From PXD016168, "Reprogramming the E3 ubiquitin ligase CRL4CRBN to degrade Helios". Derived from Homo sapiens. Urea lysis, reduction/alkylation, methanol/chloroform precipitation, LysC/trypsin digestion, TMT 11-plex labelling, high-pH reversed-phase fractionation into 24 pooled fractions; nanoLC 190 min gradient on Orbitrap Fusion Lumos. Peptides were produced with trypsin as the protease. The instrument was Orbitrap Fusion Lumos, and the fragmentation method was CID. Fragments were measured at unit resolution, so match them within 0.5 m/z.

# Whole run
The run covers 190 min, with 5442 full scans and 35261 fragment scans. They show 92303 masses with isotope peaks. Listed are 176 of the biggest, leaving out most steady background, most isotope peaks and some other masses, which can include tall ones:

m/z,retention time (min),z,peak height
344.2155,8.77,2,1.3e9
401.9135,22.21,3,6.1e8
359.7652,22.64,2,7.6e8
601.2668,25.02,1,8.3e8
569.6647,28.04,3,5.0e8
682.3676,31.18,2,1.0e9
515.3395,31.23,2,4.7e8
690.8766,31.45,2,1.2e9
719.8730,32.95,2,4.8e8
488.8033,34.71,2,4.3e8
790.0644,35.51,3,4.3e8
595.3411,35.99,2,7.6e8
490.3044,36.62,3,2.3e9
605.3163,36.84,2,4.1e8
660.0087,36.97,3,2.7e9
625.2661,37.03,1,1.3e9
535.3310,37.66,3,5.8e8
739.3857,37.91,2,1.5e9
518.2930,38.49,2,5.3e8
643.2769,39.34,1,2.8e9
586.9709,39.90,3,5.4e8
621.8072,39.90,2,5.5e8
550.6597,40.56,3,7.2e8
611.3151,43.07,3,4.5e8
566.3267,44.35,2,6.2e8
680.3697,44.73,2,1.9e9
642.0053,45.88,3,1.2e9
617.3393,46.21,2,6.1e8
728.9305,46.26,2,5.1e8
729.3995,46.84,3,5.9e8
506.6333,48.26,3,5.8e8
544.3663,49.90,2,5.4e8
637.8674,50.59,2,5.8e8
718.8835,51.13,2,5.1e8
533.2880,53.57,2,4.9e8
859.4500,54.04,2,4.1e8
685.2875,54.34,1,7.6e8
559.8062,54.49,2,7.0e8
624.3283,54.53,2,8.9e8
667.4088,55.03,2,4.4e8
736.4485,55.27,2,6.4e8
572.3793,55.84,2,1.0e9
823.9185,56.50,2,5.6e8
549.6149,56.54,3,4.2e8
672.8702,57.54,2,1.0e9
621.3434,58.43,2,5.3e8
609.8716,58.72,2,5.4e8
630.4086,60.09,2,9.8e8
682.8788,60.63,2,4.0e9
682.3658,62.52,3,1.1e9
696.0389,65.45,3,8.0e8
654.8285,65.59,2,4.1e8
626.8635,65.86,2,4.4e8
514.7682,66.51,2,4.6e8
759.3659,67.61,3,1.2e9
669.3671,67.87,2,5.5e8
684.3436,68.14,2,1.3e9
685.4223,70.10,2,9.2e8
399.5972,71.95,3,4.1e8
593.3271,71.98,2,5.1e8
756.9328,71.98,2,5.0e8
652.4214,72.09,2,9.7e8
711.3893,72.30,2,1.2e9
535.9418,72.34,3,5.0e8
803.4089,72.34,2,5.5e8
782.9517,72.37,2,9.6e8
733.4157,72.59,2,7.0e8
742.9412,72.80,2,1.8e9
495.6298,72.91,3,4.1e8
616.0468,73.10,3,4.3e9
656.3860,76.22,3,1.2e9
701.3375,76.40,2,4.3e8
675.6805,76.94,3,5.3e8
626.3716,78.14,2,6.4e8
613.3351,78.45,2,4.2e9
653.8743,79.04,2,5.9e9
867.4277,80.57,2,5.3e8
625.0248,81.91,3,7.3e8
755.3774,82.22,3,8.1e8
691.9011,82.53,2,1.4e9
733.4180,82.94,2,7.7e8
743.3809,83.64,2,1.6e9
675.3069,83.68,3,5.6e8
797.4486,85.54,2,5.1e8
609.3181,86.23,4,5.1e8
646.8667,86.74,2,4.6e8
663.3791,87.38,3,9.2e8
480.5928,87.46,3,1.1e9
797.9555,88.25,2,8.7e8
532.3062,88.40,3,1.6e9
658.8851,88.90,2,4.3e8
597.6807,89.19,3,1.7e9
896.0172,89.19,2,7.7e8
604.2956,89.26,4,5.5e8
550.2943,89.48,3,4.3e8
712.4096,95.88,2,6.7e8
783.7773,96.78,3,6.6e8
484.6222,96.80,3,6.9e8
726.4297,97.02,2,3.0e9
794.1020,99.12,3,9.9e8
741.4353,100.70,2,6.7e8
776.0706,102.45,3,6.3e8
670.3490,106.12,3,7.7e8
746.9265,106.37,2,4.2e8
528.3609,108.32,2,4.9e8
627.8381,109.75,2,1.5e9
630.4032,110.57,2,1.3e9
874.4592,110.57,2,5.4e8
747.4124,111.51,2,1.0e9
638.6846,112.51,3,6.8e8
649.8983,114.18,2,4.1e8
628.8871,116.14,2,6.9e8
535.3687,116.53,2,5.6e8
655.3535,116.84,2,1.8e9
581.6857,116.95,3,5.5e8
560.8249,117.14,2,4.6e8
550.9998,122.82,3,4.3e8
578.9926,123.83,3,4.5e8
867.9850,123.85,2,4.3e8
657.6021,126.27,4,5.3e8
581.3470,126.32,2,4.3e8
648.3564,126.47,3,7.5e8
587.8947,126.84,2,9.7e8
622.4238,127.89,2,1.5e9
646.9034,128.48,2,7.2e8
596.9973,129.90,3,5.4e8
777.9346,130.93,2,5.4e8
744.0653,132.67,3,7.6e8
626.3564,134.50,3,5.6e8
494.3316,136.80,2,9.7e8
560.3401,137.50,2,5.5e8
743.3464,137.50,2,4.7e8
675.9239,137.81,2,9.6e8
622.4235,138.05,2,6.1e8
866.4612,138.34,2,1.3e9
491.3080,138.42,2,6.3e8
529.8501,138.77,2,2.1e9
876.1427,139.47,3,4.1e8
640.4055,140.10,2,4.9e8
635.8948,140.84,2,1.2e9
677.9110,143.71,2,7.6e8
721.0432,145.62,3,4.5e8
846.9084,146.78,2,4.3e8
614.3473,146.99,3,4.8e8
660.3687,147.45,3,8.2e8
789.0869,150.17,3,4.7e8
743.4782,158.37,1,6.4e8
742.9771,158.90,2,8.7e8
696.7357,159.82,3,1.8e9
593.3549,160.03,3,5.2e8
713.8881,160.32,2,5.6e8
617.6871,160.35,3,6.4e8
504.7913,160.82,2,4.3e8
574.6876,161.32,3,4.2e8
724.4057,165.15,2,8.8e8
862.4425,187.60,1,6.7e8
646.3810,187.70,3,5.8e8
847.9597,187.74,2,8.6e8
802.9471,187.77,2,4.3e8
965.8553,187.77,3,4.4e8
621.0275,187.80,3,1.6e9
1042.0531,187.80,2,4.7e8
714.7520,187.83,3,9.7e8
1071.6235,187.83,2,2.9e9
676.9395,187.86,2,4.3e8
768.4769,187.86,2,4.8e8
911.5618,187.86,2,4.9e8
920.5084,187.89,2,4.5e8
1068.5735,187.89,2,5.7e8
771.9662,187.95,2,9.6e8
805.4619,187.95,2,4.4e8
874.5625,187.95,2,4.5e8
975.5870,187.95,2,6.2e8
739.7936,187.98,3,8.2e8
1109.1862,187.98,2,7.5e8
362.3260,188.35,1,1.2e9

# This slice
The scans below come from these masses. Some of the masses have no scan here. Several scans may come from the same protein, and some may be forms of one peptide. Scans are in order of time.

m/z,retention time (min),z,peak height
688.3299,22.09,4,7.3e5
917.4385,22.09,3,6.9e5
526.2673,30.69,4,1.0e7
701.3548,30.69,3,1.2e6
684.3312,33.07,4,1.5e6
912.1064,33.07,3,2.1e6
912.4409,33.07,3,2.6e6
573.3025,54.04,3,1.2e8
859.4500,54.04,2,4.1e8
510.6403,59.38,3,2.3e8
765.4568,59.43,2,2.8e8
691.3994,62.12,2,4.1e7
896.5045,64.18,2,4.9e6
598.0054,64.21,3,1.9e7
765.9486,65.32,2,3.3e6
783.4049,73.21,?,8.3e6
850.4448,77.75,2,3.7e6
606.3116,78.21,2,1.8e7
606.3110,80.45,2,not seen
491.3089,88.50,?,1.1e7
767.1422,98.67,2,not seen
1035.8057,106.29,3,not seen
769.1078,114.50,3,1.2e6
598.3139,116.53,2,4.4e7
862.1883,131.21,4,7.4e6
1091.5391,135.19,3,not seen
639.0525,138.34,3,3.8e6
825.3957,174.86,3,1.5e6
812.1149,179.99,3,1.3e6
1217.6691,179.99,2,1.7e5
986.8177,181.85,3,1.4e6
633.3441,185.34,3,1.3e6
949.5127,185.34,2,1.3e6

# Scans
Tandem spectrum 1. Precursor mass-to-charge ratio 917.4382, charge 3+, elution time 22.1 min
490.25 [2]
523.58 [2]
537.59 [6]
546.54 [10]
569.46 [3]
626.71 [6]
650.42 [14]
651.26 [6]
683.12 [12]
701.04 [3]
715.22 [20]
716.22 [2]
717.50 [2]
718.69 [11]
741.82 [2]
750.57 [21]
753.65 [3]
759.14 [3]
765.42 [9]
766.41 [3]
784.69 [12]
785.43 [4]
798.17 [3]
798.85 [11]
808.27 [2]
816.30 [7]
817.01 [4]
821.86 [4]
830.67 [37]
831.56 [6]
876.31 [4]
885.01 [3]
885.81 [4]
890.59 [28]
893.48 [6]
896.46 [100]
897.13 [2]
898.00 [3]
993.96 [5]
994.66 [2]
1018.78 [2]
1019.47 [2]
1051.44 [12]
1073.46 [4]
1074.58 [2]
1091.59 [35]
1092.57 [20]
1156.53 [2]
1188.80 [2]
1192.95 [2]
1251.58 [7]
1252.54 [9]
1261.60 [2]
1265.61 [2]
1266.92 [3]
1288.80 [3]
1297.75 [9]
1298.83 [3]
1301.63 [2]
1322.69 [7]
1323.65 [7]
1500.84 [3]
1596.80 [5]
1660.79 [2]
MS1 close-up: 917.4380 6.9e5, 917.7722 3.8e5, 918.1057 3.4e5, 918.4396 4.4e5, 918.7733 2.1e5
Best match: (tmt)-K(tmt)ENC(cam)M(ox)YQAC(cam)PTQDC(cam)NK(tmt) 0.99
Protein: Replication protein A 70 kDa DNA-binding subunit (RPA1, P27694)
Fragment annotation: {"y3": 650.42, "y4": 765.42, "y5": 893.48, "y6": 994.66, "y7": 1091.59, "y7 2+": 546.54, "y8": 1251.58, "y9": 1322.69, "b5 2+": 569.46, "b7 2+": 715.22, "b8 2+": 750.57, "b9 2+": 830.67, "b13 2+": 1051.44, "y11-NH3 2+ or y11-H2O 2+": 798.85, "y3 13C": 651.26, "y4 13C": 766.41, "y7 13C": 1092.57, "y9 13C": 1323.65}

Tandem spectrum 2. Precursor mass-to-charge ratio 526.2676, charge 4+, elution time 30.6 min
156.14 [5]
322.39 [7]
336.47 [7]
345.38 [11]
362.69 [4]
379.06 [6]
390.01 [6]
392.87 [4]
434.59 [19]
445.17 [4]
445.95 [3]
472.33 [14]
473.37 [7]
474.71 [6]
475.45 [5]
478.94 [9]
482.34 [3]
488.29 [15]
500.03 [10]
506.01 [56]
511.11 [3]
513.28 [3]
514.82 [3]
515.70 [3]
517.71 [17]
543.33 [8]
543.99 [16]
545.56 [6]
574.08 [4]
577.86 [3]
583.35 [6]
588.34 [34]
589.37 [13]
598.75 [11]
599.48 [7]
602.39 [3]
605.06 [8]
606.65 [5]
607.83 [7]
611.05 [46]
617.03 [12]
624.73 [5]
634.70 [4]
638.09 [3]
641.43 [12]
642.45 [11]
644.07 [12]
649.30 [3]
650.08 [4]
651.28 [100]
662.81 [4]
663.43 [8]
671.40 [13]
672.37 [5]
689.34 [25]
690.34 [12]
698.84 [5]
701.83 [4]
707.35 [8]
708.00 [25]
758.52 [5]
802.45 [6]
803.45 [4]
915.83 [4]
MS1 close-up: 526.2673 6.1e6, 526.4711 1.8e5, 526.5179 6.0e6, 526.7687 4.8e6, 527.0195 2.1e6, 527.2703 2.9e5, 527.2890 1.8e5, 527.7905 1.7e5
Best match: (tmt)-DQDTLSQHGIHDGLTVH 0.99
Protein: Ubiquilin-1 (UBQLN1, Q9UMX0)
Fragment annotation: {"y1": 156.14, "y6": 641.43, "y10 2+": 543.33, "y12 2+": 651.28, "y12 3+": 434.59, "y13 3+": 472.33, "y14 3+": 506.01, "b3": 588.34, "b4": 689.34, "b5": 802.45, "b8 2+": 577.86, "b11 3+": 488.29, "b15 3+": 617.03, "b4-H2O": 671.40, "b1 or b4 2+": 345.38, "b3 13C": 589.37, "b4 13C": 690.34}

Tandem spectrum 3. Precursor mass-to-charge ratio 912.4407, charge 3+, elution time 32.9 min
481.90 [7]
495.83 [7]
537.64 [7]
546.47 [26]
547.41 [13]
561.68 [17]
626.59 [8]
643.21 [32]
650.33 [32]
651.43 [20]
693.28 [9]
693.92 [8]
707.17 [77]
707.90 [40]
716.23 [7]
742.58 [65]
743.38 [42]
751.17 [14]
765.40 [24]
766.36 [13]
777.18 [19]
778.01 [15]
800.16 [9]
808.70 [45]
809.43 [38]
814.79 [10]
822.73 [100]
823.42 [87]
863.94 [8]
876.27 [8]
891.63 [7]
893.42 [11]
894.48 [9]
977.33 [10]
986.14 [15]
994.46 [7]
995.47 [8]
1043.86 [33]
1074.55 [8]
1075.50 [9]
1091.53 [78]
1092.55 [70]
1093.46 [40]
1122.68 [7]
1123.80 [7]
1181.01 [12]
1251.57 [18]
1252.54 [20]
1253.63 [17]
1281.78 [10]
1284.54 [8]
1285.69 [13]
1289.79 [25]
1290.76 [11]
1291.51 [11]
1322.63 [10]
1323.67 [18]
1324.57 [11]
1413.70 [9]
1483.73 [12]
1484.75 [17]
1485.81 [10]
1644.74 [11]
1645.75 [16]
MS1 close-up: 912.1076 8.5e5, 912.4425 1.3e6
Relative to scan 1, this peptide measures about 14.99 Da lighter. The peaks in common include that scan's y3, y4, y5, y6, y7, y7 2+, y8 and y9. Shifted by that mass, divided by the ion's charge: scan 1's b8 2+ to 742.58, b9 2+ to 822.73, b13 2+ to 1043.86.
Best match: (tmt)-K(tmt)EN(deam)C(cam)MYQAC(cam)PTQDC(cam)NK(tmt) 0.60; alternatively (tmt)-K(tmt)ENC(cam)MYQAC(cam)PTQDC(cam)NK(tmt) picked at isotope +1 0.25
Protein: Replication protein A 70 kDa DNA-binding subunit (RPA1, P27694)
Fragment annotation for the leading candidate: {"y3": 650.33, "y4": 765.40, "y5": 893.42, "y6": 994.46, "y7": 1091.53, "y7 2+": 546.47, "y8": 1251.57, "y8 2+": 626.59, "y9": 1322.63, "b5": 1122.68, "b6": 1285.69, "b6 2+": 643.21, "b7": 1413.70, "b7 2+": 707.17, "b8": 1484.75, "b8 2+": 742.58, "b9": 1644.74, "b9 2+": 822.73, "b12 2+": 986.14, "b13 2+": 1043.86, "b14 2+": 1123.80, "b15 2+": 1181.01, "y7-NH3": 1074.55, "y12-H2O 2+": 863.94, "y4 13C": 766.36, "b8 13C": 1485.81}

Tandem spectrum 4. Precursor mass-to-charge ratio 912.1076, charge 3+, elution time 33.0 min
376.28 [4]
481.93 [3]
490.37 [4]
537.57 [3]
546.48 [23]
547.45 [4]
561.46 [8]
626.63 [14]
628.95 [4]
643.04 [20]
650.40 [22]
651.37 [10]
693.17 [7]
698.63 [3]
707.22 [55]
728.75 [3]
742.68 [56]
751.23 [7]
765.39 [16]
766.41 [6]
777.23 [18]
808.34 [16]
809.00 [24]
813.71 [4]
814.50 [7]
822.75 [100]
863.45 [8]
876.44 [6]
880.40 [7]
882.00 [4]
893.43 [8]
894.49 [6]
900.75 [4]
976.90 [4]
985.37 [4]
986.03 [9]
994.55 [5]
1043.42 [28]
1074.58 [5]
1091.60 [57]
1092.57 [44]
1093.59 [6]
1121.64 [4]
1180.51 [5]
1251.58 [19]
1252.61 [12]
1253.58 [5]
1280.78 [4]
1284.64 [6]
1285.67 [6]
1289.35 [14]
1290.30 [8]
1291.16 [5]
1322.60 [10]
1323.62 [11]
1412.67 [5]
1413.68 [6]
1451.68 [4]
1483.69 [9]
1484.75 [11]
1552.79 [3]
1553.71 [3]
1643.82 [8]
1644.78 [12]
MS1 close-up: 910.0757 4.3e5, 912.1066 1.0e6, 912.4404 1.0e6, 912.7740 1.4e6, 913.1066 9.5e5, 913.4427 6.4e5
Relative to scan 1, this peptide measures about 15.99 Da lighter. Recurring here: that scan's y3, y4, y5, y6, y7, y7 2+, y8 and y9. Shifted by that mass, divided by the ion's charge: scan 1's b5 2+ to 561.46, b7 2+ to 707.22, b8 2+ to 742.68, b9 2+ to 822.75, b13 2+ to 1043.42.
Best match: (tmt)-K(tmt)ENC(cam)MYQAC(cam)PTQDC(cam)NK(tmt) 0.99
Protein: Replication protein A 70 kDa DNA-binding subunit (RPA1, P27694)
Fragment annotation: {"y1": 376.28, "y2": 490.37, "y3": 650.40, "y4": 765.39, "y5": 893.43, "y6": 994.55, "y7": 1091.60, "y7 2+": 546.48, "y8": 1251.58, "y8 2+": 626.63, "y9": 1322.60, "b5": 1121.64, "b5 2+": 561.46, "b6": 1284.64, "b6 2+": 643.04, "b7": 1412.67, "b7 2+": 707.22, "b8": 1483.69, "b8 2+": 742.68, "b9": 1643.82, "b9 2+": 822.75, "b13 2+": 1043.42, "b15 2+": 1180.51, "y5-NH3": 876.44, "y3 13C": 651.37, "y4 13C": 766.41, "y5 13C": 894.49, "y7 13C": 1092.57, "y8 13C": 1252.61, "b6 13C": 1285.67}

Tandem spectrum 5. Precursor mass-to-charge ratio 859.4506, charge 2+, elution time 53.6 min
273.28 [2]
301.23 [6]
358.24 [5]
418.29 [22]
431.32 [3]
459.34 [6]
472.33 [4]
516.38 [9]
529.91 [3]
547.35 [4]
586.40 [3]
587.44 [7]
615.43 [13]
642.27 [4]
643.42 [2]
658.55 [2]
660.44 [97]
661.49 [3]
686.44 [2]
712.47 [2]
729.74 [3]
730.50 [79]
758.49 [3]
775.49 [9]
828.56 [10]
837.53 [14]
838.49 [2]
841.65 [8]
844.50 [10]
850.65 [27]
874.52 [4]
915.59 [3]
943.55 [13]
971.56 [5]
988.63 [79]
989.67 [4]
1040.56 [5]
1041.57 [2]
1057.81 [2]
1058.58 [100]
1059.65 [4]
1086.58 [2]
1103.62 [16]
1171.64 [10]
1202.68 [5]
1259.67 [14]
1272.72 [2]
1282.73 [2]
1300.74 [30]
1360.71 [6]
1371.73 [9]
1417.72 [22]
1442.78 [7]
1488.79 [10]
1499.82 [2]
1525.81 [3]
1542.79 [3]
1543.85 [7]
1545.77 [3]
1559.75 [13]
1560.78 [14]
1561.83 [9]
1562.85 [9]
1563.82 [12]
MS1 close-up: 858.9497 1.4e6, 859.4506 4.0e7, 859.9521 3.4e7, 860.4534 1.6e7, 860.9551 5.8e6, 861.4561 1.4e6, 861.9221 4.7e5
Best match: (tmt)-AGTGVDNVDLEAATR 0.99
Protein: D-3-phosphoglycerate dehydrogenase (PHGDH, O43175)
Fragment annotation: {"y4": 418.29, "y5": 547.35, "y6": 660.44, "y7": 775.49, "y8": 874.52, "y9": 988.63, "y10": 1103.62, "y11": 1202.68, "y12": 1259.67, "y13": 1360.71, "y14": 1417.72, "b1": 301.23, "b2": 358.24, "b3": 459.34, "b4": 516.38, "b5": 615.43, "b6": 730.50, "b7": 844.50, "b8": 943.55, "b9": 1058.58, "b10": 1171.64, "b11": 1300.74, "b12": 1371.73, "b13": 1442.78, "b14": 1543.85, "y7-NH3": 758.49, "y9-NH3": 971.56, "y10-NH3": 1086.58, "b6-H2O": 712.47, "b9-H2O": 1040.56, "b11-H2O": 1282.73, "b14-H2O": 1525.81, "a1": 273.28, "a3": 431.32, "a5": 587.44, "a8": 915.59, "a11": 1272.72, "parent-H2O 2+": 850.65, "y6 13C": 661.49, "y9 13C": 989.67, "b9 13C": 1059.65}

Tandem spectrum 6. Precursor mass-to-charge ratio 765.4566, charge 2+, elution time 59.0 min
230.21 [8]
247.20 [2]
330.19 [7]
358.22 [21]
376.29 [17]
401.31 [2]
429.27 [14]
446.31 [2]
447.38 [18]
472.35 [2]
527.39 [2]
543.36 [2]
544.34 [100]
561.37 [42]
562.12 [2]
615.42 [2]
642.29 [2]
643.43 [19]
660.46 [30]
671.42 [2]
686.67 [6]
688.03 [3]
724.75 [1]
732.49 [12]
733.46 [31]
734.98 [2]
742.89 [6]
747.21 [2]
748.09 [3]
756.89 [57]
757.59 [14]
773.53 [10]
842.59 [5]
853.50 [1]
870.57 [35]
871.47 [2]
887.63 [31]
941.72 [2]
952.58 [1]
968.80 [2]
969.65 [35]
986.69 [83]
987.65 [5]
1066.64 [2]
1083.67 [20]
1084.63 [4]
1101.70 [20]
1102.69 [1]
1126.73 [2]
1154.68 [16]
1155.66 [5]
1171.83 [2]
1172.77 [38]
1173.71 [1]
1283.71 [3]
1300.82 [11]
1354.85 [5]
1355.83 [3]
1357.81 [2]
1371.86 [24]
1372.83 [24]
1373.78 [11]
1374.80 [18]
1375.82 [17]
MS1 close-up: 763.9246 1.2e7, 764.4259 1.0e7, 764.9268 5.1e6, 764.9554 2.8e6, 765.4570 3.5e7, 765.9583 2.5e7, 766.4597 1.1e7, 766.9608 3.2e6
Best match: (tmt)-QADVNLVNAK(tmt) 0.99
Protein: D-3-phosphoglycerate dehydrogenase (PHGDH, O43175)
Fragment annotation: {"y1": 376.29, "y2": 447.38, "y3": 561.37, "y4": 660.46, "y5": 773.53, "y6": 887.63, "y7": 986.69, "y8": 1101.70, "y9": 1172.77, "b1": 358.22, "b2": 429.27, "b3": 544.34, "b4": 643.43, "b6": 870.57, "b7": 969.65, "b8": 1083.67, "b9": 1154.68, "y3-H2O": 543.36, "b3-NH3": 527.39, "b6-NH3": 853.50, "b7-NH3": 952.58, "b8-NH3": 1066.64, "a1": 330.19, "a2": 401.31, "a4": 615.42, "a6": 842.59, "a7": 941.72, "parent-H2O 2+": 756.89, "b6 13C": 871.47, "y7 13C": 987.65, "y8 13C": 1102.69, "y9 13C": 1173.71}

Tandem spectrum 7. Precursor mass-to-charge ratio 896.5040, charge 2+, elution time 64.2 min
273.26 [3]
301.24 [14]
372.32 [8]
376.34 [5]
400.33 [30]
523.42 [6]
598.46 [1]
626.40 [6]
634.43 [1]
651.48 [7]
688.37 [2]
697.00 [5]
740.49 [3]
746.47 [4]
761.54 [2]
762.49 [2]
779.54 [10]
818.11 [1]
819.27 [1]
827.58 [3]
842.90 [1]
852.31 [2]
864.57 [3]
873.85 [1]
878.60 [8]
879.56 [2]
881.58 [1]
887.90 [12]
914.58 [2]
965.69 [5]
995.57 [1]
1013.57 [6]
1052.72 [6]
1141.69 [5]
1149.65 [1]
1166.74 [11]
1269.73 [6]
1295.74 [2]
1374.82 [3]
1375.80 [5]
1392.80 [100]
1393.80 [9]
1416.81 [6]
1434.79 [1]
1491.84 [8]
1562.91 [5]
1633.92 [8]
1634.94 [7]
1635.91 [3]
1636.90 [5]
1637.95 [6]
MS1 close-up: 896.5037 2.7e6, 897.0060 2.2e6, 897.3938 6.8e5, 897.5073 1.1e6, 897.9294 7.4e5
Best match: (tmt)-AVPENSSVQQFK(tmt) 0.99
Protein: Ubiquilin-1 (UBQLN1, Q9UMX0) (or a close relative)
Fragment annotation: {"y1": 376.34, "y2": 523.42, "y3": 651.48, "y4": 779.54, "y5": 878.60, "y6": 965.69, "y7": 1052.72, "y8": 1166.74, "y10": 1392.80, "y10 2+": 697.00, "y11": 1491.84, "y11 2+": 746.47, "b1": 301.24, "b2": 400.33, "b4": 626.40, "b5": 740.49, "b6": 827.58, "b7": 914.58, "b8": 1013.57, "b9": 1141.69, "b10": 1269.73, "b11": 1416.81, "y3-NH3": 634.43, "y4-H2O": 761.54, "y4-NH3": 762.49, "y8-NH3": 1149.65, "y10-H2O": 1374.82, "y10-NH3": 1375.80, "b8-H2O": 995.57, "a1": 273.26, "a2": 372.32, "parent-H2O 2+": 887.90, "y5 13C": 879.56, "y10 13C": 1393.80}

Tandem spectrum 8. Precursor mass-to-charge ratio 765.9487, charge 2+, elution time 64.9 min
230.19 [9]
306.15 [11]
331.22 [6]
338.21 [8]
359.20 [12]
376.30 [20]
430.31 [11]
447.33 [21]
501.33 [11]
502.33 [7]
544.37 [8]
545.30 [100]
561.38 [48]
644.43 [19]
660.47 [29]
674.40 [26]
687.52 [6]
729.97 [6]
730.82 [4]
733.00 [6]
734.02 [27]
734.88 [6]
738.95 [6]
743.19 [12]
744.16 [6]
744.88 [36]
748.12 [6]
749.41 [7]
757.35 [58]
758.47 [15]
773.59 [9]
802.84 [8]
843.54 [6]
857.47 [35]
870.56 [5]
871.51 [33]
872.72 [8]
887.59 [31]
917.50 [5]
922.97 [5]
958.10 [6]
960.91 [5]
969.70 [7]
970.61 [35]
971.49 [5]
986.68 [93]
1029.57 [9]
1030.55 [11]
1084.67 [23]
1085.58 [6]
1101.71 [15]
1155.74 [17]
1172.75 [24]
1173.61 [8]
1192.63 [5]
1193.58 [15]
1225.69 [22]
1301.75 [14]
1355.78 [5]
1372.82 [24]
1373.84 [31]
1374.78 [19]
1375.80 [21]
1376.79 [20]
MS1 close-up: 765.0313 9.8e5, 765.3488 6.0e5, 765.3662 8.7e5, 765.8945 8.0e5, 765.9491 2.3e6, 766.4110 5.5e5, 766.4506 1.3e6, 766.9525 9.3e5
Compared with scan 6, the neutral mass is about 0.98 Da heavier. The peaks in common include that scan's y2, y3, y4, y5, y6, y7, y8 and y9.
Best match: (tmt)-Q(deam)ADVNLVNAK(tmt) 0.99
Protein: D-3-phosphoglycerate dehydrogenase (PHGDH, O43175)
Fragment annotation: {"y1": 376.30, "y2": 447.33, "y3": 561.38, "y4": 660.47, "y5": 773.59, "y6": 887.59, "y7": 986.68, "y8": 1101.71, "y9": 1172.75, "b1": 359.20, "b2": 430.31, "b3": 545.30, "b4": 644.43, "b5": 758.47, "b6": 871.51, "b7": 970.61, "b8": 1084.67, "y3-NH3": 544.37, "y6-NH3": 870.56, "y7-NH3": 969.70, "a1": 331.22, "a6": 843.54, "b9 or y9-NH3": 1155.74, "parent-H2O 2+": 757.35, "b7 13C": 971.49, "b8 13C": 1085.58, "y9 13C": 1173.61}

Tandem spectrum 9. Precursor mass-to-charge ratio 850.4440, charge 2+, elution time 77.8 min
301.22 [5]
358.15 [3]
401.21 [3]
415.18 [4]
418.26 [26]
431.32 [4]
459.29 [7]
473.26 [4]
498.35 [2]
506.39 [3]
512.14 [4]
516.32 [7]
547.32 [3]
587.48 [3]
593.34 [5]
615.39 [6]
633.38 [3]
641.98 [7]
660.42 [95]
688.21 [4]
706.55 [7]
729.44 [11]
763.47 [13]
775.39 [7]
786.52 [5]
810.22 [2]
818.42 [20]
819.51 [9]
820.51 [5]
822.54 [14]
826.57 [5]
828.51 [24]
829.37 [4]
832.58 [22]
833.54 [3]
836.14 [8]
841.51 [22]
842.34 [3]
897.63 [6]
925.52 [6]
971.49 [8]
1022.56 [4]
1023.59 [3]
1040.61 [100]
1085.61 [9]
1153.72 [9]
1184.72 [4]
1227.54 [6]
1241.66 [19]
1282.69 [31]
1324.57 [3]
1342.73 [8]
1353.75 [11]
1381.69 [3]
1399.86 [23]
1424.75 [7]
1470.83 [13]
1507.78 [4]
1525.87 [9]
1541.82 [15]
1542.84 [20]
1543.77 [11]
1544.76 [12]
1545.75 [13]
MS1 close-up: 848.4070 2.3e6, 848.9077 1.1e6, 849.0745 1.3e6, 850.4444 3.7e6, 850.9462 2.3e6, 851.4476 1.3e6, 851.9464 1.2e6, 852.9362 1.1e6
Against scan 5, this peptide measures about 18.01 Da lighter. The peaks in common include scan 5's b2, b3, b4, b5, y4, y5, y6 and y7. Moved by the same mass: scan 5's b7 to 826.57, b8 to 925.52, b9 to 1040.61, b10 to 1153.72, b11 to 1282.69.
Best match: (tmt)-AGTGVD(-h2o)NVDLEAATR 0.90
Protein: D-3-phosphoglycerate dehydrogenase (PHGDH, O43175)
Fragment annotation: {"y4": 418.26, "y5": 547.32, "y6": 660.42, "y7": 775.39, "y10": 1085.61, "y11": 1184.72, "y12": 1241.66, "y13": 1342.73, "y14": 1399.86, "b1": 301.22, "b2": 358.15, "b3": 459.29, "b4": 516.32, "b5": 615.39, "b7": 826.57, "b8": 925.52, "b9": 1040.61, "b10": 1153.72, "b11": 1282.69, "b12": 1353.75, "b13": 1424.75, "b14": 1525.87, "y4-NH3": 401.21, "y9-NH3": 971.49, "y14-H2O": 1381.69, "b4-H2O": 498.35, "b9-H2O": 1022.56, "b14-H2O": 1507.78, "a3": 431.32, "a5": 587.48, "a8": 897.63, "parent-H2O 2+": 841.51}

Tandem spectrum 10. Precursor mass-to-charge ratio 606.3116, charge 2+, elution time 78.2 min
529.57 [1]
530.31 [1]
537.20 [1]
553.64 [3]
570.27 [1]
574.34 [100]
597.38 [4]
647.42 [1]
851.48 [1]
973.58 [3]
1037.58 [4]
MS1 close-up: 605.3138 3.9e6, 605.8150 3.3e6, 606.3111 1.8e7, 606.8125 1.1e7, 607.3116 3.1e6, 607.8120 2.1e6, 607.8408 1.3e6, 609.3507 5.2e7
Best match: (tmt)-MIGMM(ox)LDR 0.40; alternatively (tmt)-MIGM(ox)MLDR 0.40; alternatively (tmt)-M(ox)IGMMLDR 0.15
Protein: WD repeat-containing protein 36 (WDR36, Q8NI36)
Fragment annotation for the leading candidate: {"b7": 1037.58, "parent-H2O 2+": 597.38}

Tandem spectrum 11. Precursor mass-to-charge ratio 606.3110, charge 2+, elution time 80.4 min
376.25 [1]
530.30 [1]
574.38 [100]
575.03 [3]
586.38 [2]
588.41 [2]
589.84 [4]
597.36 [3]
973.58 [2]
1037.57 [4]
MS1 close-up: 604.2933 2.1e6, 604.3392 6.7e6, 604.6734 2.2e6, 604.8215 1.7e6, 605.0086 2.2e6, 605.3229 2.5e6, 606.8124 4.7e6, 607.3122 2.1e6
Best match: (tmt)-M(ox)IGMMLDR 0.30; alternatively (tmt)-MIGM(ox)MLDR 0.15; alternatively (tmt)-MIGMM(ox)LDR 0.15
Protein: WD repeat-containing protein 36 (WDR36, Q8NI36), if the peptide is right
Fragment annotation for the leading candidate: {"b7": 1037.57, "parent-H2O 2+": 597.36}

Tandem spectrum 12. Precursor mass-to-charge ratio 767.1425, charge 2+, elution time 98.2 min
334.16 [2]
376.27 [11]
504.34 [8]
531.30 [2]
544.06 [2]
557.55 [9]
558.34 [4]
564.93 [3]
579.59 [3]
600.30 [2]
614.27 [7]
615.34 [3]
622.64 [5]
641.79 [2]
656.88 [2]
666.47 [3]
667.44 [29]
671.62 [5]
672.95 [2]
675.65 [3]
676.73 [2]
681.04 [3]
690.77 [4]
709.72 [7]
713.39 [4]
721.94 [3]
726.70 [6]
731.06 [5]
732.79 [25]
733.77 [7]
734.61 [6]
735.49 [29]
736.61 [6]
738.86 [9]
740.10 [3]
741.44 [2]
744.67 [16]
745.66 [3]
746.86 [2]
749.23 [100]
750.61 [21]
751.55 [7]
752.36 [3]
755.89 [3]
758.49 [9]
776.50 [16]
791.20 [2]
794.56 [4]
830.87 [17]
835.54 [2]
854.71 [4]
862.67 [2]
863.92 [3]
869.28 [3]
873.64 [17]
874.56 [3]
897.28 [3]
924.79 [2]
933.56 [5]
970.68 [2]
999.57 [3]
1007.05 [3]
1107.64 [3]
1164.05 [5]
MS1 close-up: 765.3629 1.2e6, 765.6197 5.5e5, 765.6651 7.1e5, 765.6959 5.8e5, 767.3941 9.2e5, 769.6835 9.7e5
Best match: no peptide assigned

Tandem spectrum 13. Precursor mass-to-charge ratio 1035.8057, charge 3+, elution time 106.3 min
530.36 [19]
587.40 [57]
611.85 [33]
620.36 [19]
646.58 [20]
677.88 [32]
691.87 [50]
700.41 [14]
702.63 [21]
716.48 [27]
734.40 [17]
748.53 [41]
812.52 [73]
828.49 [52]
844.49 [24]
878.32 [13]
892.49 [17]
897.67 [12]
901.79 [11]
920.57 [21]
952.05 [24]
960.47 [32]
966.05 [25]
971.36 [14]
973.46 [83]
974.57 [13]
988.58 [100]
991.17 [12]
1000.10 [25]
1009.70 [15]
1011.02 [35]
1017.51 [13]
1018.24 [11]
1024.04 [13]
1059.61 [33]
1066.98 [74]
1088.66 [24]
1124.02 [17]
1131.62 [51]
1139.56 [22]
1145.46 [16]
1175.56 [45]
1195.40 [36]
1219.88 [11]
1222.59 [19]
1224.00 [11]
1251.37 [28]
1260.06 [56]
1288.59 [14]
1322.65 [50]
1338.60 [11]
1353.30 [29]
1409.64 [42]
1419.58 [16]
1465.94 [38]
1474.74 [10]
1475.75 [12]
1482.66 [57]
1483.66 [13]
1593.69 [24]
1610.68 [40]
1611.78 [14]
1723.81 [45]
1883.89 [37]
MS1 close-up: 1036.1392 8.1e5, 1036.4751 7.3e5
Best match: (tmt)-GQGDLQC(cam)PHC(cam)LQC(cam)FSDEQGEELLR 0.99
Protein: TNFAIP3-interacting protein 2 (TNIP2, Q8NFZ5)
Fragment annotation: {"y4": 530.36, "y6": 716.48, "y7": 844.49, "y8": 973.46, "y9": 1088.66, "y10": 1175.56, "y11": 1322.65, "y12": 1482.66, "y13": 1610.68, "y14": 1723.81, "y15": 1883.89, "y16 2+": 1011.02, "y17 2+": 1059.61, "y18 2+": 1139.56, "y20 2+": 1260.06, "b4": 587.40, "b5": 700.41, "b6": 828.49, "b7": 988.58, "b9": 1222.59, "b9 2+": 611.85, "b10 2+": 691.87, "b11 2+": 748.53, "b12 2+": 812.52, "b13 2+": 892.49, "b14 2+": 966.05, "b15 2+": 1009.70, "b16 2+": 1066.98, "b17 2+": 1131.62, "b18 2+": 1195.40, "b19 2+": 1224.00, "b20 2+": 1288.59, "b21 2+": 1353.30, "b22 2+": 1409.64, "b23 2+": 1465.94, "y13-NH3": 1593.69, "a7": 960.47, "y8 13C": 974.57, "y12 13C": 1483.66, "y13 13C": 1611.78}

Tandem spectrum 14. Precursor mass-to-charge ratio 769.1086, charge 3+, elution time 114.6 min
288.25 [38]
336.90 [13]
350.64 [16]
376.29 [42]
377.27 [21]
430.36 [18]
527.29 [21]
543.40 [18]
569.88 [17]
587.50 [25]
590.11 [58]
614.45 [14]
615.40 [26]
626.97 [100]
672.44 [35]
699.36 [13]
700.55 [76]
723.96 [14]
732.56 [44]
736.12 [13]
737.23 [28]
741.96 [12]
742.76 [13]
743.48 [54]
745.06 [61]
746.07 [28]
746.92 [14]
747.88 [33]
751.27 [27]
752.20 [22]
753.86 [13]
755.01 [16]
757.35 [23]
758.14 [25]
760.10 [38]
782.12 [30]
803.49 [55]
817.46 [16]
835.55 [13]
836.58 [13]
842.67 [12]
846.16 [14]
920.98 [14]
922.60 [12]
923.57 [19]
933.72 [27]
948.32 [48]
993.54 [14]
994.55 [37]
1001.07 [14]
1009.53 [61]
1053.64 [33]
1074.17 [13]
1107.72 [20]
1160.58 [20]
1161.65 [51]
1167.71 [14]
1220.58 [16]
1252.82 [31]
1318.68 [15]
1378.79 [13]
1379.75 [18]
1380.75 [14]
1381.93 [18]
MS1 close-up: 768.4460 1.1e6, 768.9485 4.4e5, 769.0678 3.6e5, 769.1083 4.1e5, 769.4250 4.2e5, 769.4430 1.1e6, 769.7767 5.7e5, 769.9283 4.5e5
Best match: (tmt)-K(tmt)IPPPFNPNVAGPDDIR 0.99
Protein: Serine/threonine-protein kinase Sgk3 (SGK3, Q96BR1)
Fragment annotation: {"y2": 288.25, "y5": 615.40, "y6": 672.44, "y6 2+": 336.90, "y7": 743.48, "y10": 1053.64, "y10 2+": 527.29, "y11": 1167.71, "y14 2+": 755.01, "y15 2+": 803.49, "b1": 587.50, "b2": 700.55, "b6 2+": 569.88, "b7": 1252.82, "b7 2+": 626.97, "b9 2+": 732.56, "b10 2+": 782.12, "b11 2+": 817.46, "b12 2+": 846.16, "b15 2+": 1009.53}

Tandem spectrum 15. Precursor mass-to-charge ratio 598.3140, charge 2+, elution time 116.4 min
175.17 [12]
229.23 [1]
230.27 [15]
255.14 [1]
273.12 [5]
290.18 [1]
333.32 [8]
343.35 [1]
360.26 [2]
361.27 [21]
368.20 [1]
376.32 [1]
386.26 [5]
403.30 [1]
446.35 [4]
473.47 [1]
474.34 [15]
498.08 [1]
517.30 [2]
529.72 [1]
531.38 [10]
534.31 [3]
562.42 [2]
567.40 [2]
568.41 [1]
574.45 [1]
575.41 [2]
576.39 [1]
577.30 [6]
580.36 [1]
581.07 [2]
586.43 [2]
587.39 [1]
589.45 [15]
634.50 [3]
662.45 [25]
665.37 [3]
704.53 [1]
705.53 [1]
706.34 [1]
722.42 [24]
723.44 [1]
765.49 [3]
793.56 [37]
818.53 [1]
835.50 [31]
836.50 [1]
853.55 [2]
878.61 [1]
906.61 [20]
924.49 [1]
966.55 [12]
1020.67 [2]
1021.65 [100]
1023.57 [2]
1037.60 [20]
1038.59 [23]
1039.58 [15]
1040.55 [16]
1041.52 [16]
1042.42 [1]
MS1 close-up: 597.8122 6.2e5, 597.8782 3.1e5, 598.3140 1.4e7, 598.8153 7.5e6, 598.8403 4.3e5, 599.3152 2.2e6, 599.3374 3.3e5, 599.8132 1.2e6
Best match: (tmt)-MIGMMLDR 0.99
Protein: WD repeat-containing protein 36 (WDR36, Q8NI36)
Fragment annotation: {"y1": 175.17, "y4": 534.31, "y5": 665.37, "y6": 722.42, "y7": 835.50, "b1": 361.27, "b2": 474.34, "b3": 531.38, "b4": 662.45, "b5": 793.56, "b6": 906.61, "b7": 1021.65, "y2-NH3": 273.12, "y3-NH3": 386.26, "a1": 333.32, "a2": 446.35, "a4": 634.50, "a5": 765.49, "parent-H2O 2+": 589.45, "y6 13C": 723.44, "y7 13C": 836.50}

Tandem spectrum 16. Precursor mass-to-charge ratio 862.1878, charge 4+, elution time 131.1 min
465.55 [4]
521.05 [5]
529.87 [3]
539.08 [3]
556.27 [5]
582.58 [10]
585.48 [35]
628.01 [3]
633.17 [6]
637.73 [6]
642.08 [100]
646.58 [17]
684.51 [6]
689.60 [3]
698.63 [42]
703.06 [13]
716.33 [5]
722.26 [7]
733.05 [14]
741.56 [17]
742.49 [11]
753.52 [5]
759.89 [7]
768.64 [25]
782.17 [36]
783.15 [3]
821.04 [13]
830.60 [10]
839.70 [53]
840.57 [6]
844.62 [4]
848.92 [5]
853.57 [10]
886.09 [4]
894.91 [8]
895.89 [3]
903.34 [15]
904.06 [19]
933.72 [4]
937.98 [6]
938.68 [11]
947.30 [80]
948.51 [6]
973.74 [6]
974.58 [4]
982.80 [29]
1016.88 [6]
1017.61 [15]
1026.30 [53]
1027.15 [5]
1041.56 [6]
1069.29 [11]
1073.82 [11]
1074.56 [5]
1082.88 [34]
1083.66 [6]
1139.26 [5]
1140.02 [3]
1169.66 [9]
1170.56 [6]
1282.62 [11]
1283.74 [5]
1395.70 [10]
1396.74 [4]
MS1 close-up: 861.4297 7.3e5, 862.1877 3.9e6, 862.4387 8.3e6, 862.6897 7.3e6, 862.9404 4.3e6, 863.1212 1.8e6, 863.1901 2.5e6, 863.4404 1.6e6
Best match: (tmt)-YYGQN(deam)GQQILSASQDGTLQSFSTVHEK(tmt) 0.75; alternatively (tmt)-YYGQ(deam)NGQQILSASQDGTLQSFSTVHEK(tmt) 0.15
Protein: WD repeat-containing protein 36 (WDR36, Q8NI36)
Fragment annotation for the leading candidate: {"y8 2+": 582.58, "y9 2+": 646.58, "y10 2+": 703.06, "y11 2+": 753.52, "y12 2+": 782.17, "y13 2+": 839.70, "y14 2+": 903.34, "y15 2+": 947.30, "y16 2+": 982.80, "y17 2+": 1026.30, "y18 2+": 1082.88, "y19 2+": 1139.26, "b2": 556.27, "b7": 1041.56, "b8": 1169.66, "b9": 1282.62, "b10": 1395.70, "b10 2+": 698.63, "b13 2+": 821.04, "y13-H2O 2+": 830.60, "y18-H2O 2+": 1073.82, "b18-H2O 2+": 1069.29, "a3 or b8 2+": 585.48, "y3 or b9 2+": 642.08, "y4 or b4": 741.56, "y14-NH3 2+ or y14-H2O 2+": 894.91, "b8 13C": 1170.56, "b9 13C": 1283.74, "b10 13C": 1396.74}

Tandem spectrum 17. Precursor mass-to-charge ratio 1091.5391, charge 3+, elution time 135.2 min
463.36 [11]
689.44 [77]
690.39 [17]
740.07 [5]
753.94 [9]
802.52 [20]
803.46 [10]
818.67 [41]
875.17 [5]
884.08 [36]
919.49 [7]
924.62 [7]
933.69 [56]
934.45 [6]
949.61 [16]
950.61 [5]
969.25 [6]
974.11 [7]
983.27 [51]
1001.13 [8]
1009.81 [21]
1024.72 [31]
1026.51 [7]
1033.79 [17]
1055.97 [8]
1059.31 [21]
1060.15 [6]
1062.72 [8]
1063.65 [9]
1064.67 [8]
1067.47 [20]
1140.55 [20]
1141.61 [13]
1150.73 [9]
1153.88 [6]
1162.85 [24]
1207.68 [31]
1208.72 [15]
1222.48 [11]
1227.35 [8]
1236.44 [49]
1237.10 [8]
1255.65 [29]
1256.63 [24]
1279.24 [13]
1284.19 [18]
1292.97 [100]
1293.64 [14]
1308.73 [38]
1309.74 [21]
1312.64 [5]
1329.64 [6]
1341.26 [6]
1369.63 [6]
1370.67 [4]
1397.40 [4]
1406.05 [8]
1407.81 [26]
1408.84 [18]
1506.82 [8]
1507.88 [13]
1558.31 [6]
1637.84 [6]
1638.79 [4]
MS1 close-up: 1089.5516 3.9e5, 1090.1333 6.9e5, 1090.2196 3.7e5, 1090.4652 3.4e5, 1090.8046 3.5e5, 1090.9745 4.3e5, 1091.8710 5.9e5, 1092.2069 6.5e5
Best match: (tmt)-YSINSC(cam)SVN(deam)GGHEMVVTGSNFLPESK(tmt) 0.95
Protein: Nuclear factor of activated T-cells, cytoplasmic 3 (NFATC3, Q12968)
Fragment annotation: {"y2": 463.36, "y4": 689.44, "y5": 802.52, "y6": 949.61, "y7": 1063.65, "y8": 1150.73, "y9": 1207.68, "y10": 1308.73, "y11": 1407.81, "y13": 1637.84, "y17 2+": 1009.81, "y18 2+": 1067.47, "b8": 1140.55, "b9": 1255.65, "b10": 1312.64, "b11": 1369.63, "b13 2+": 818.67, "b15 2+": 933.69, "b16 2+": 983.27, "b17 2+": 1033.79, "b20 2+": 1162.85, "b21 2+": 1236.44, "b22 2+": 1292.97, "b15-H2O 2+": 924.62, "b16-H2O 2+": 974.11, "b17-H2O 2+": 1024.72, "b21-H2O 2+": 1227.35, "b12 2+ or y12 2+": 753.94, "b14 2+ or y14 2+": 884.08, "y5 13C": 803.46, "y6 13C": 950.61, "y7 13C": 1064.67, "b8 13C": 1141.61, "y9 13C": 1208.72, "b9 13C": 1256.63, "y10 13C": 1309.74, "b11 13C": 1370.67, "y11 13C": 1408.84, "y13 13C": 1638.79}

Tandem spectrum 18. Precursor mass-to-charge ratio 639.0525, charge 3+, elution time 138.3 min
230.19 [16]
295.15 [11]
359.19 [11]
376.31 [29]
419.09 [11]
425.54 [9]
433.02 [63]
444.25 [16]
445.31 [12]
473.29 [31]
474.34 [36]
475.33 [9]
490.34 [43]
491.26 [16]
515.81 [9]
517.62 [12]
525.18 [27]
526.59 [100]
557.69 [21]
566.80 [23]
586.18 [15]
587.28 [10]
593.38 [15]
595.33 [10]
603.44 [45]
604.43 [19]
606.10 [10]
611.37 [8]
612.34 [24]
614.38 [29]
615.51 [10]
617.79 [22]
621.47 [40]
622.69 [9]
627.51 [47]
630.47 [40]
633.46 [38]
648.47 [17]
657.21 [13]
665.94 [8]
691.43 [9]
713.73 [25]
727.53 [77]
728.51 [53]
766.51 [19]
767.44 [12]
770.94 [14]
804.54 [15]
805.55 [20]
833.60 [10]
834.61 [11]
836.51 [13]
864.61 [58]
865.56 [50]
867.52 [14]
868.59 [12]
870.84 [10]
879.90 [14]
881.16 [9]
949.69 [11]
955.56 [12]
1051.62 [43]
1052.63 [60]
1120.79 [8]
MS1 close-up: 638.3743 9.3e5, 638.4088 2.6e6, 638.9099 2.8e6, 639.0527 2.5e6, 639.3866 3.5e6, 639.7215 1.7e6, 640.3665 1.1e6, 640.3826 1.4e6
Best match: (tmt)-ISAILHPSTYLNK(tmt) 0.99
Protein: WD repeat-containing protein 36 (WDR36, Q8NI36)
Fragment annotation: {"y1": 376.31, "y2": 490.34, "y3": 603.44, "y4": 766.51, "y5": 867.52, "y7": 1051.62, "y7 2+": 526.59, "y8 2+": 595.33, "b4": 614.38, "b5": 727.53, "b6": 864.61, "b6 2+": 433.02, "b10 2+": 657.21, "b11 2+": 713.73, "b12 2+": 770.94, "b8-H2O 2+": 515.81, "a3 or y2-NH3": 473.29, "b8 2+ or y12 3+": 525.18, "parent-H2O 3+": 633.46, "y2 13C": 491.26, "y3 13C": 604.43, "b4 13C": 615.51, "y4 13C": 767.44}

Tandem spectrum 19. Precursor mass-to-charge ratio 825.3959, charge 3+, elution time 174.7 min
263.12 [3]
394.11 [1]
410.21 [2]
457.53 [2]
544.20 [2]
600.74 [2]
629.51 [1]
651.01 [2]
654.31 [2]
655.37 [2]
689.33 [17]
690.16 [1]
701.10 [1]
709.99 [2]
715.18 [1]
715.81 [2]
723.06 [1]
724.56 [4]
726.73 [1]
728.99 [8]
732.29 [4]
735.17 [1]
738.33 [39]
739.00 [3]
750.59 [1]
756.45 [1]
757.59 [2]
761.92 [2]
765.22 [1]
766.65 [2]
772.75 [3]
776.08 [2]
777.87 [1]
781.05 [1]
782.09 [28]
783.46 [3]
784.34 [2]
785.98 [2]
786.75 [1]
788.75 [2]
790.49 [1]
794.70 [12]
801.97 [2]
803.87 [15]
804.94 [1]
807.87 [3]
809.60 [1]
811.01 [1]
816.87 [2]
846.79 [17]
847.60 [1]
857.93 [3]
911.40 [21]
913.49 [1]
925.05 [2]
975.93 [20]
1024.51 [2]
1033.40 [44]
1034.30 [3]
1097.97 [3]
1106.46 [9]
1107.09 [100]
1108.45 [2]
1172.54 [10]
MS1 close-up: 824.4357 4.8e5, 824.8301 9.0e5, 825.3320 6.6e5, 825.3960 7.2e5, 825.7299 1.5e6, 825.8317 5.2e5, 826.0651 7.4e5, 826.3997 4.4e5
Best match: (tmt)-NLPSDSQDLGQHGLEEDFML 0.90
Protein: Serglycin (SRGN, P10124)
Fragment annotation: {"y2": 263.12, "y5": 654.31, "y6": 783.46, "y14 2+": 816.87, "b14 2+": 846.79, "b15 2+": 911.40, "b16 2+": 975.93, "b17 2+": 1033.40, "b18 2+": 1106.46, "b19 2+": 1172.54, "b5-H2O": 738.33, "y6 13C": 784.34}

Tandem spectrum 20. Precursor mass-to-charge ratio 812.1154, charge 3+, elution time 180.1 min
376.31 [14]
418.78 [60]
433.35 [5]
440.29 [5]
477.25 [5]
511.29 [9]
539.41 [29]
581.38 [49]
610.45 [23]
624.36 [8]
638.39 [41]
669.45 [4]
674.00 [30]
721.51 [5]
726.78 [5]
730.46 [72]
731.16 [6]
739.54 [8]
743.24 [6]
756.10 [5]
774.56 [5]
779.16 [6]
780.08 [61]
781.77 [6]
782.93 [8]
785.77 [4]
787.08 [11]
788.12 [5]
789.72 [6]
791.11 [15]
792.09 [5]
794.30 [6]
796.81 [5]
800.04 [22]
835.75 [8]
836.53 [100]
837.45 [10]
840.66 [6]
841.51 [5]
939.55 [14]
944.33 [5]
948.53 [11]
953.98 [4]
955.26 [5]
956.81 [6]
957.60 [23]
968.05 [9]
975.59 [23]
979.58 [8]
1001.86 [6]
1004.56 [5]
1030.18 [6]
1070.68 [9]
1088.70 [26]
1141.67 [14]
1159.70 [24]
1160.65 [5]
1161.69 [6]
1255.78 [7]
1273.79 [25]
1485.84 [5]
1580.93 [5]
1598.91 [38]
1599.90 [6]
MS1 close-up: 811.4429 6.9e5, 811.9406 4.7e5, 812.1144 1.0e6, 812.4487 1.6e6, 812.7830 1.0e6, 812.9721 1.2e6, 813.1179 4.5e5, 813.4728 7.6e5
Best match: SLSVLSSSTIIANPDIPEAYK(tmt) 0.99
Protein: Replication protein A 70 kDa DNA-binding subunit (RPA1, P27694)
Fragment annotation: {"y1": 376.31, "y2": 539.41, "y3": 610.45, "y4": 739.54, "y5": 836.53, "y5 2+": 418.78, "y8": 1161.69, "y8 2+": 581.38, "y9 2+": 638.39, "y10 2+": 674.00, "y11 2+": 730.46, "y12 2+": 787.08, "y16 2+": 968.05, "b10": 975.59, "b11": 1088.70, "b12": 1159.70, "b13": 1273.79, "b15": 1485.84, "b16": 1598.91, "b16 2+": 800.04, "b19 2+": 948.53, "b20 2+": 1030.18, "b10-H2O": 957.60, "b11-H2O": 1070.68, "b12-H2O": 1141.67, "b13-H2O": 1255.78, "b16-H2O": 1580.93, "b16-H2O 2+": 791.11, "b19-H2O 2+": 939.55, "b12 13C": 1160.65, "b16 13C": 1599.90}

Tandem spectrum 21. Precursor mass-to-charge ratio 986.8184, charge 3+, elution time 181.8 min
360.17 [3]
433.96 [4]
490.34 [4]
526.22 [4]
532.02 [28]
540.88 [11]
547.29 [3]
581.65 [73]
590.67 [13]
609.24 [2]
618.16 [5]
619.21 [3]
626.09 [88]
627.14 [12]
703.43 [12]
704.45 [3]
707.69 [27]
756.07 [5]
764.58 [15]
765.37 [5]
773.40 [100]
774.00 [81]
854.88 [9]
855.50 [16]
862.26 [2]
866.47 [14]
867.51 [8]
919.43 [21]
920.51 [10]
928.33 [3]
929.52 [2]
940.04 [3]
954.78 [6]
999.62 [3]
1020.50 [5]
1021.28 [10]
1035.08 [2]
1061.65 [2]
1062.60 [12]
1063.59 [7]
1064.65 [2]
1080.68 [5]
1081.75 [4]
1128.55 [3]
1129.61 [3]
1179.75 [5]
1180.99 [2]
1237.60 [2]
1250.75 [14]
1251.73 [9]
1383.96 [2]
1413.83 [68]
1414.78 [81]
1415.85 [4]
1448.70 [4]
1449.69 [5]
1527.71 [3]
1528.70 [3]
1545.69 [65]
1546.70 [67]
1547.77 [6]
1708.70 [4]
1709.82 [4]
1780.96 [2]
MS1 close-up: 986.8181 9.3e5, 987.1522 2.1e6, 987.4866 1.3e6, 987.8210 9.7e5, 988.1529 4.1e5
Best match: (tmt)-PYNVYITVAYPPDTDTPGFAEENR 0.99
Protein: 3-ketodihydrosphingosine reductase (KDSR, Q06136)
Fragment annotation: {"y4": 547.29, "y5": 618.16, "y8": 919.43, "y9": 1020.50, "y13": 1448.70, "y14": 1545.69, "y14 2+": 773.40, "y15": 1708.70, "y15 2+": 854.88, "y17 2+": 940.04, "y20 2+": 1128.55, "b2": 490.34, "b4": 703.43, "b5": 866.47, "b7": 1080.68, "b7 2+": 540.88, "b8": 1179.75, "b8 2+": 590.67, "b9": 1250.75, "b9 2+": 626.09, "b10": 1413.83, "b10 2+": 707.69, "y14-H2O": 1527.71, "y14-H2O 2+": 764.58, "b7-H2O": 1062.60, "b4 13C": 704.45, "b5 13C": 867.51, "y8 13C": 920.51, "b9 13C": 1251.73, "y13 13C": 1449.69, "y14 13C": 1546.70, "y15 13C": 1709.82}

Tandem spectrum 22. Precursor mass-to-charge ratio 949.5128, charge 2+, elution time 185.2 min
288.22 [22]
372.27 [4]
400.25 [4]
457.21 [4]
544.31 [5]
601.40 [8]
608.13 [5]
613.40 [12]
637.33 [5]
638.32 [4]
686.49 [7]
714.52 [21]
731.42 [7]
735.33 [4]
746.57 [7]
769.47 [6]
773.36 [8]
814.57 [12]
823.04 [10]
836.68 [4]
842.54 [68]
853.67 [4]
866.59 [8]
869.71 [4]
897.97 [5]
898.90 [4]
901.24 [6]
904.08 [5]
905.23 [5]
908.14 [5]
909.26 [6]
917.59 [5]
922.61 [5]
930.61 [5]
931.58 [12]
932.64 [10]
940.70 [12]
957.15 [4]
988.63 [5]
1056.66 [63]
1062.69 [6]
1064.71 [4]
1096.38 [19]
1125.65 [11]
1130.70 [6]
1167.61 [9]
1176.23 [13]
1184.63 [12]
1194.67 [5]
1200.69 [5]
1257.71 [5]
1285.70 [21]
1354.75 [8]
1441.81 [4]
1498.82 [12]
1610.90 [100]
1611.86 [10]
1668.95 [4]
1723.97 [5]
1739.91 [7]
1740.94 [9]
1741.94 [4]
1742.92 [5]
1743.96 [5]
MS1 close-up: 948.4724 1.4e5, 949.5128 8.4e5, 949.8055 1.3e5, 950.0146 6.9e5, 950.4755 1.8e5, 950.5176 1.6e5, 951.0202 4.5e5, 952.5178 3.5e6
Best match: (tmt)-GLGSGLQPWC(cam)PLDLR 0.99
Protein: Condensin-2 complex subunit D3 (NCAPD3, P42695)
Fragment annotation: {"y2": 288.22, "y5": 613.40, "y6": 773.36, "y8": 1056.66, "y9": 1184.63, "y11": 1354.75, "y12": 1441.81, "y13": 1498.82, "y14": 1611.86, "b2": 400.25, "b3": 457.21, "b4": 544.31, "b5": 601.40, "b6": 714.52, "b7": 842.54, "b9": 1125.65, "b10": 1285.70, "b13": 1610.90, "b14": 1723.97, "y9-NH3": 1167.61, "b8-NH3": 922.61, "a2": 372.27, "a6": 686.49, "a7": 814.57, "a10": 1257.71, "parent-H2O 2+": 940.70}

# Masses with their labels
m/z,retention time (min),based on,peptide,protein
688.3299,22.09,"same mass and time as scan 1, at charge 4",(tmt)-K(tmt)ENC(cam)M(ox)YQAC(cam)PTQDC(cam)NK(tmt),RPA1
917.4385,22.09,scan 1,(tmt)-K(tmt)ENC(cam)M(ox)YQAC(cam)PTQDC(cam)NK(tmt),RPA1
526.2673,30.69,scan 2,(tmt)-DQDTLSQHGIHDGLTVH,UBQLN1
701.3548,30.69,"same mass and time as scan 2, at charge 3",(tmt)-DQDTLSQHGIHDGLTVH,UBQLN1
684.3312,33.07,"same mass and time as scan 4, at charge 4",(tmt)-K(tmt)ENC(cam)MYQAC(cam)PTQDC(cam)NK(tmt),RPA1
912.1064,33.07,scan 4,(tmt)-K(tmt)ENC(cam)MYQAC(cam)PTQDC(cam)NK(tmt),RPA1
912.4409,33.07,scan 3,(tmt)-K(tmt)EN(deam)C(cam)MYQAC(cam)PTQDC(cam)NK(tmt) (uncertain),RPA1
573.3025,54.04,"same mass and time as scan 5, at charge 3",(tmt)-AGTGVDNVDLEAATR,PHGDH
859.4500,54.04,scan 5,(tmt)-AGTGVDNVDLEAATR,PHGDH
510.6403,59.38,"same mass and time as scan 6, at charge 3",(tmt)-QADVNLVNAK(tmt),PHGDH
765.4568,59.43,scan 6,(tmt)-QADVNLVNAK(tmt),PHGDH
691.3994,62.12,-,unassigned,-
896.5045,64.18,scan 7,(tmt)-AVPENSSVQQFK(tmt),UBQLN1 (or a close relative)
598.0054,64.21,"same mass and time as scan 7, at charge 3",(tmt)-AVPENSSVQQFK(tmt),UBQLN1 (or a close relative)
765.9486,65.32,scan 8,(tmt)-Q(deam)ADVNLVNAK(tmt),PHGDH
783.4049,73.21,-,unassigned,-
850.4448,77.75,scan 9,(tmt)-AGTGVD(-h2o)NVDLEAATR,PHGDH
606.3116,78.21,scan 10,(tmt)-MIGMM(ox)LDR (site uncertain),WDR36
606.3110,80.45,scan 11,(tmt)-M(ox)IGMMLDR (only a guess),"WDR36, if the peptide is right"
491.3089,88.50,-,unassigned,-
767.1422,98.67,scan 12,unassigned,-
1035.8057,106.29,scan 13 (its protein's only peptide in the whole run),(tmt)-GQGDLQC(cam)PHC(cam)LQC(cam)FSDEQGEELLR,TNIP2 (rests on one peptide)
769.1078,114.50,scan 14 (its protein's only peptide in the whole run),(tmt)-K(tmt)IPPPFNPNVAGPDDIR,SGK3 (rests on one peptide)
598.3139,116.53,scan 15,(tmt)-MIGMMLDR,WDR36
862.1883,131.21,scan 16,(tmt)-YYGQN(deam)GQQILSASQDGTLQSFSTVHEK(tmt) (site uncertain),WDR36
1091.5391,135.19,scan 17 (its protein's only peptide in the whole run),(tmt)-YSINSC(cam)SVN(deam)GGHEMVVTGSNFLPESK(tmt),NFATC3 (rests on one peptide)
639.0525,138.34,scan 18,(tmt)-ISAILHPSTYLNK(tmt),WDR36
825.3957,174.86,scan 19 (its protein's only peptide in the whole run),(tmt)-NLPSDSQDLGQHGLEEDFML,SRGN (rests on one peptide)
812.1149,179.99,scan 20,SLSVLSSSTIIANPDIPEAYK(tmt),RPA1
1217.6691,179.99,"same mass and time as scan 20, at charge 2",SLSVLSSSTIIANPDIPEAYK(tmt),RPA1
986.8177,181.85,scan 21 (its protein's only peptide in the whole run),(tmt)-PYNVYITVAYPPDTDTPGFAEENR,KDSR (rests on one peptide)
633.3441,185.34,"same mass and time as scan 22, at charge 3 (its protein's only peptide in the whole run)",(tmt)-GLGSGLQPWC(cam)PLDLR,NCAPD3 (rests on one peptide)
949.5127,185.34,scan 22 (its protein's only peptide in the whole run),(tmt)-GLGSGLQPWC(cam)PLDLR,NCAPD3 (rests on one peptide)

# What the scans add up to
- Scans 1, 3, 4 and 20: 2 peptides of Replication protein A 70 kDa DNA-binding subunit (RPA1, P27694). These scans cover residues 390-410 and 473-488 of its 616 residues.
- Scans 2 and 7: 2 peptides of Ubiquilin-1 (UBQLN1, Q9UMX0). These scans cover residues 51-62 and 87-103 of its 589 residues. 1 of the peptides could also come from a close relative.
- Scans 5, 6, 8 and 9: 2 peptides of D-3-phosphoglycerate dehydrogenase (PHGDH, O43175). These scans cover residues 76-90 and 385-394 of its 533 residues.
- Scans 10, 15, 16 and 18: 3 peptides of WD repeat-containing protein 36 (WDR36, Q8NI36). These scans cover residues 151-163, 331-357 and 823-830 of its 895 residues. Scan 11 may belong here too.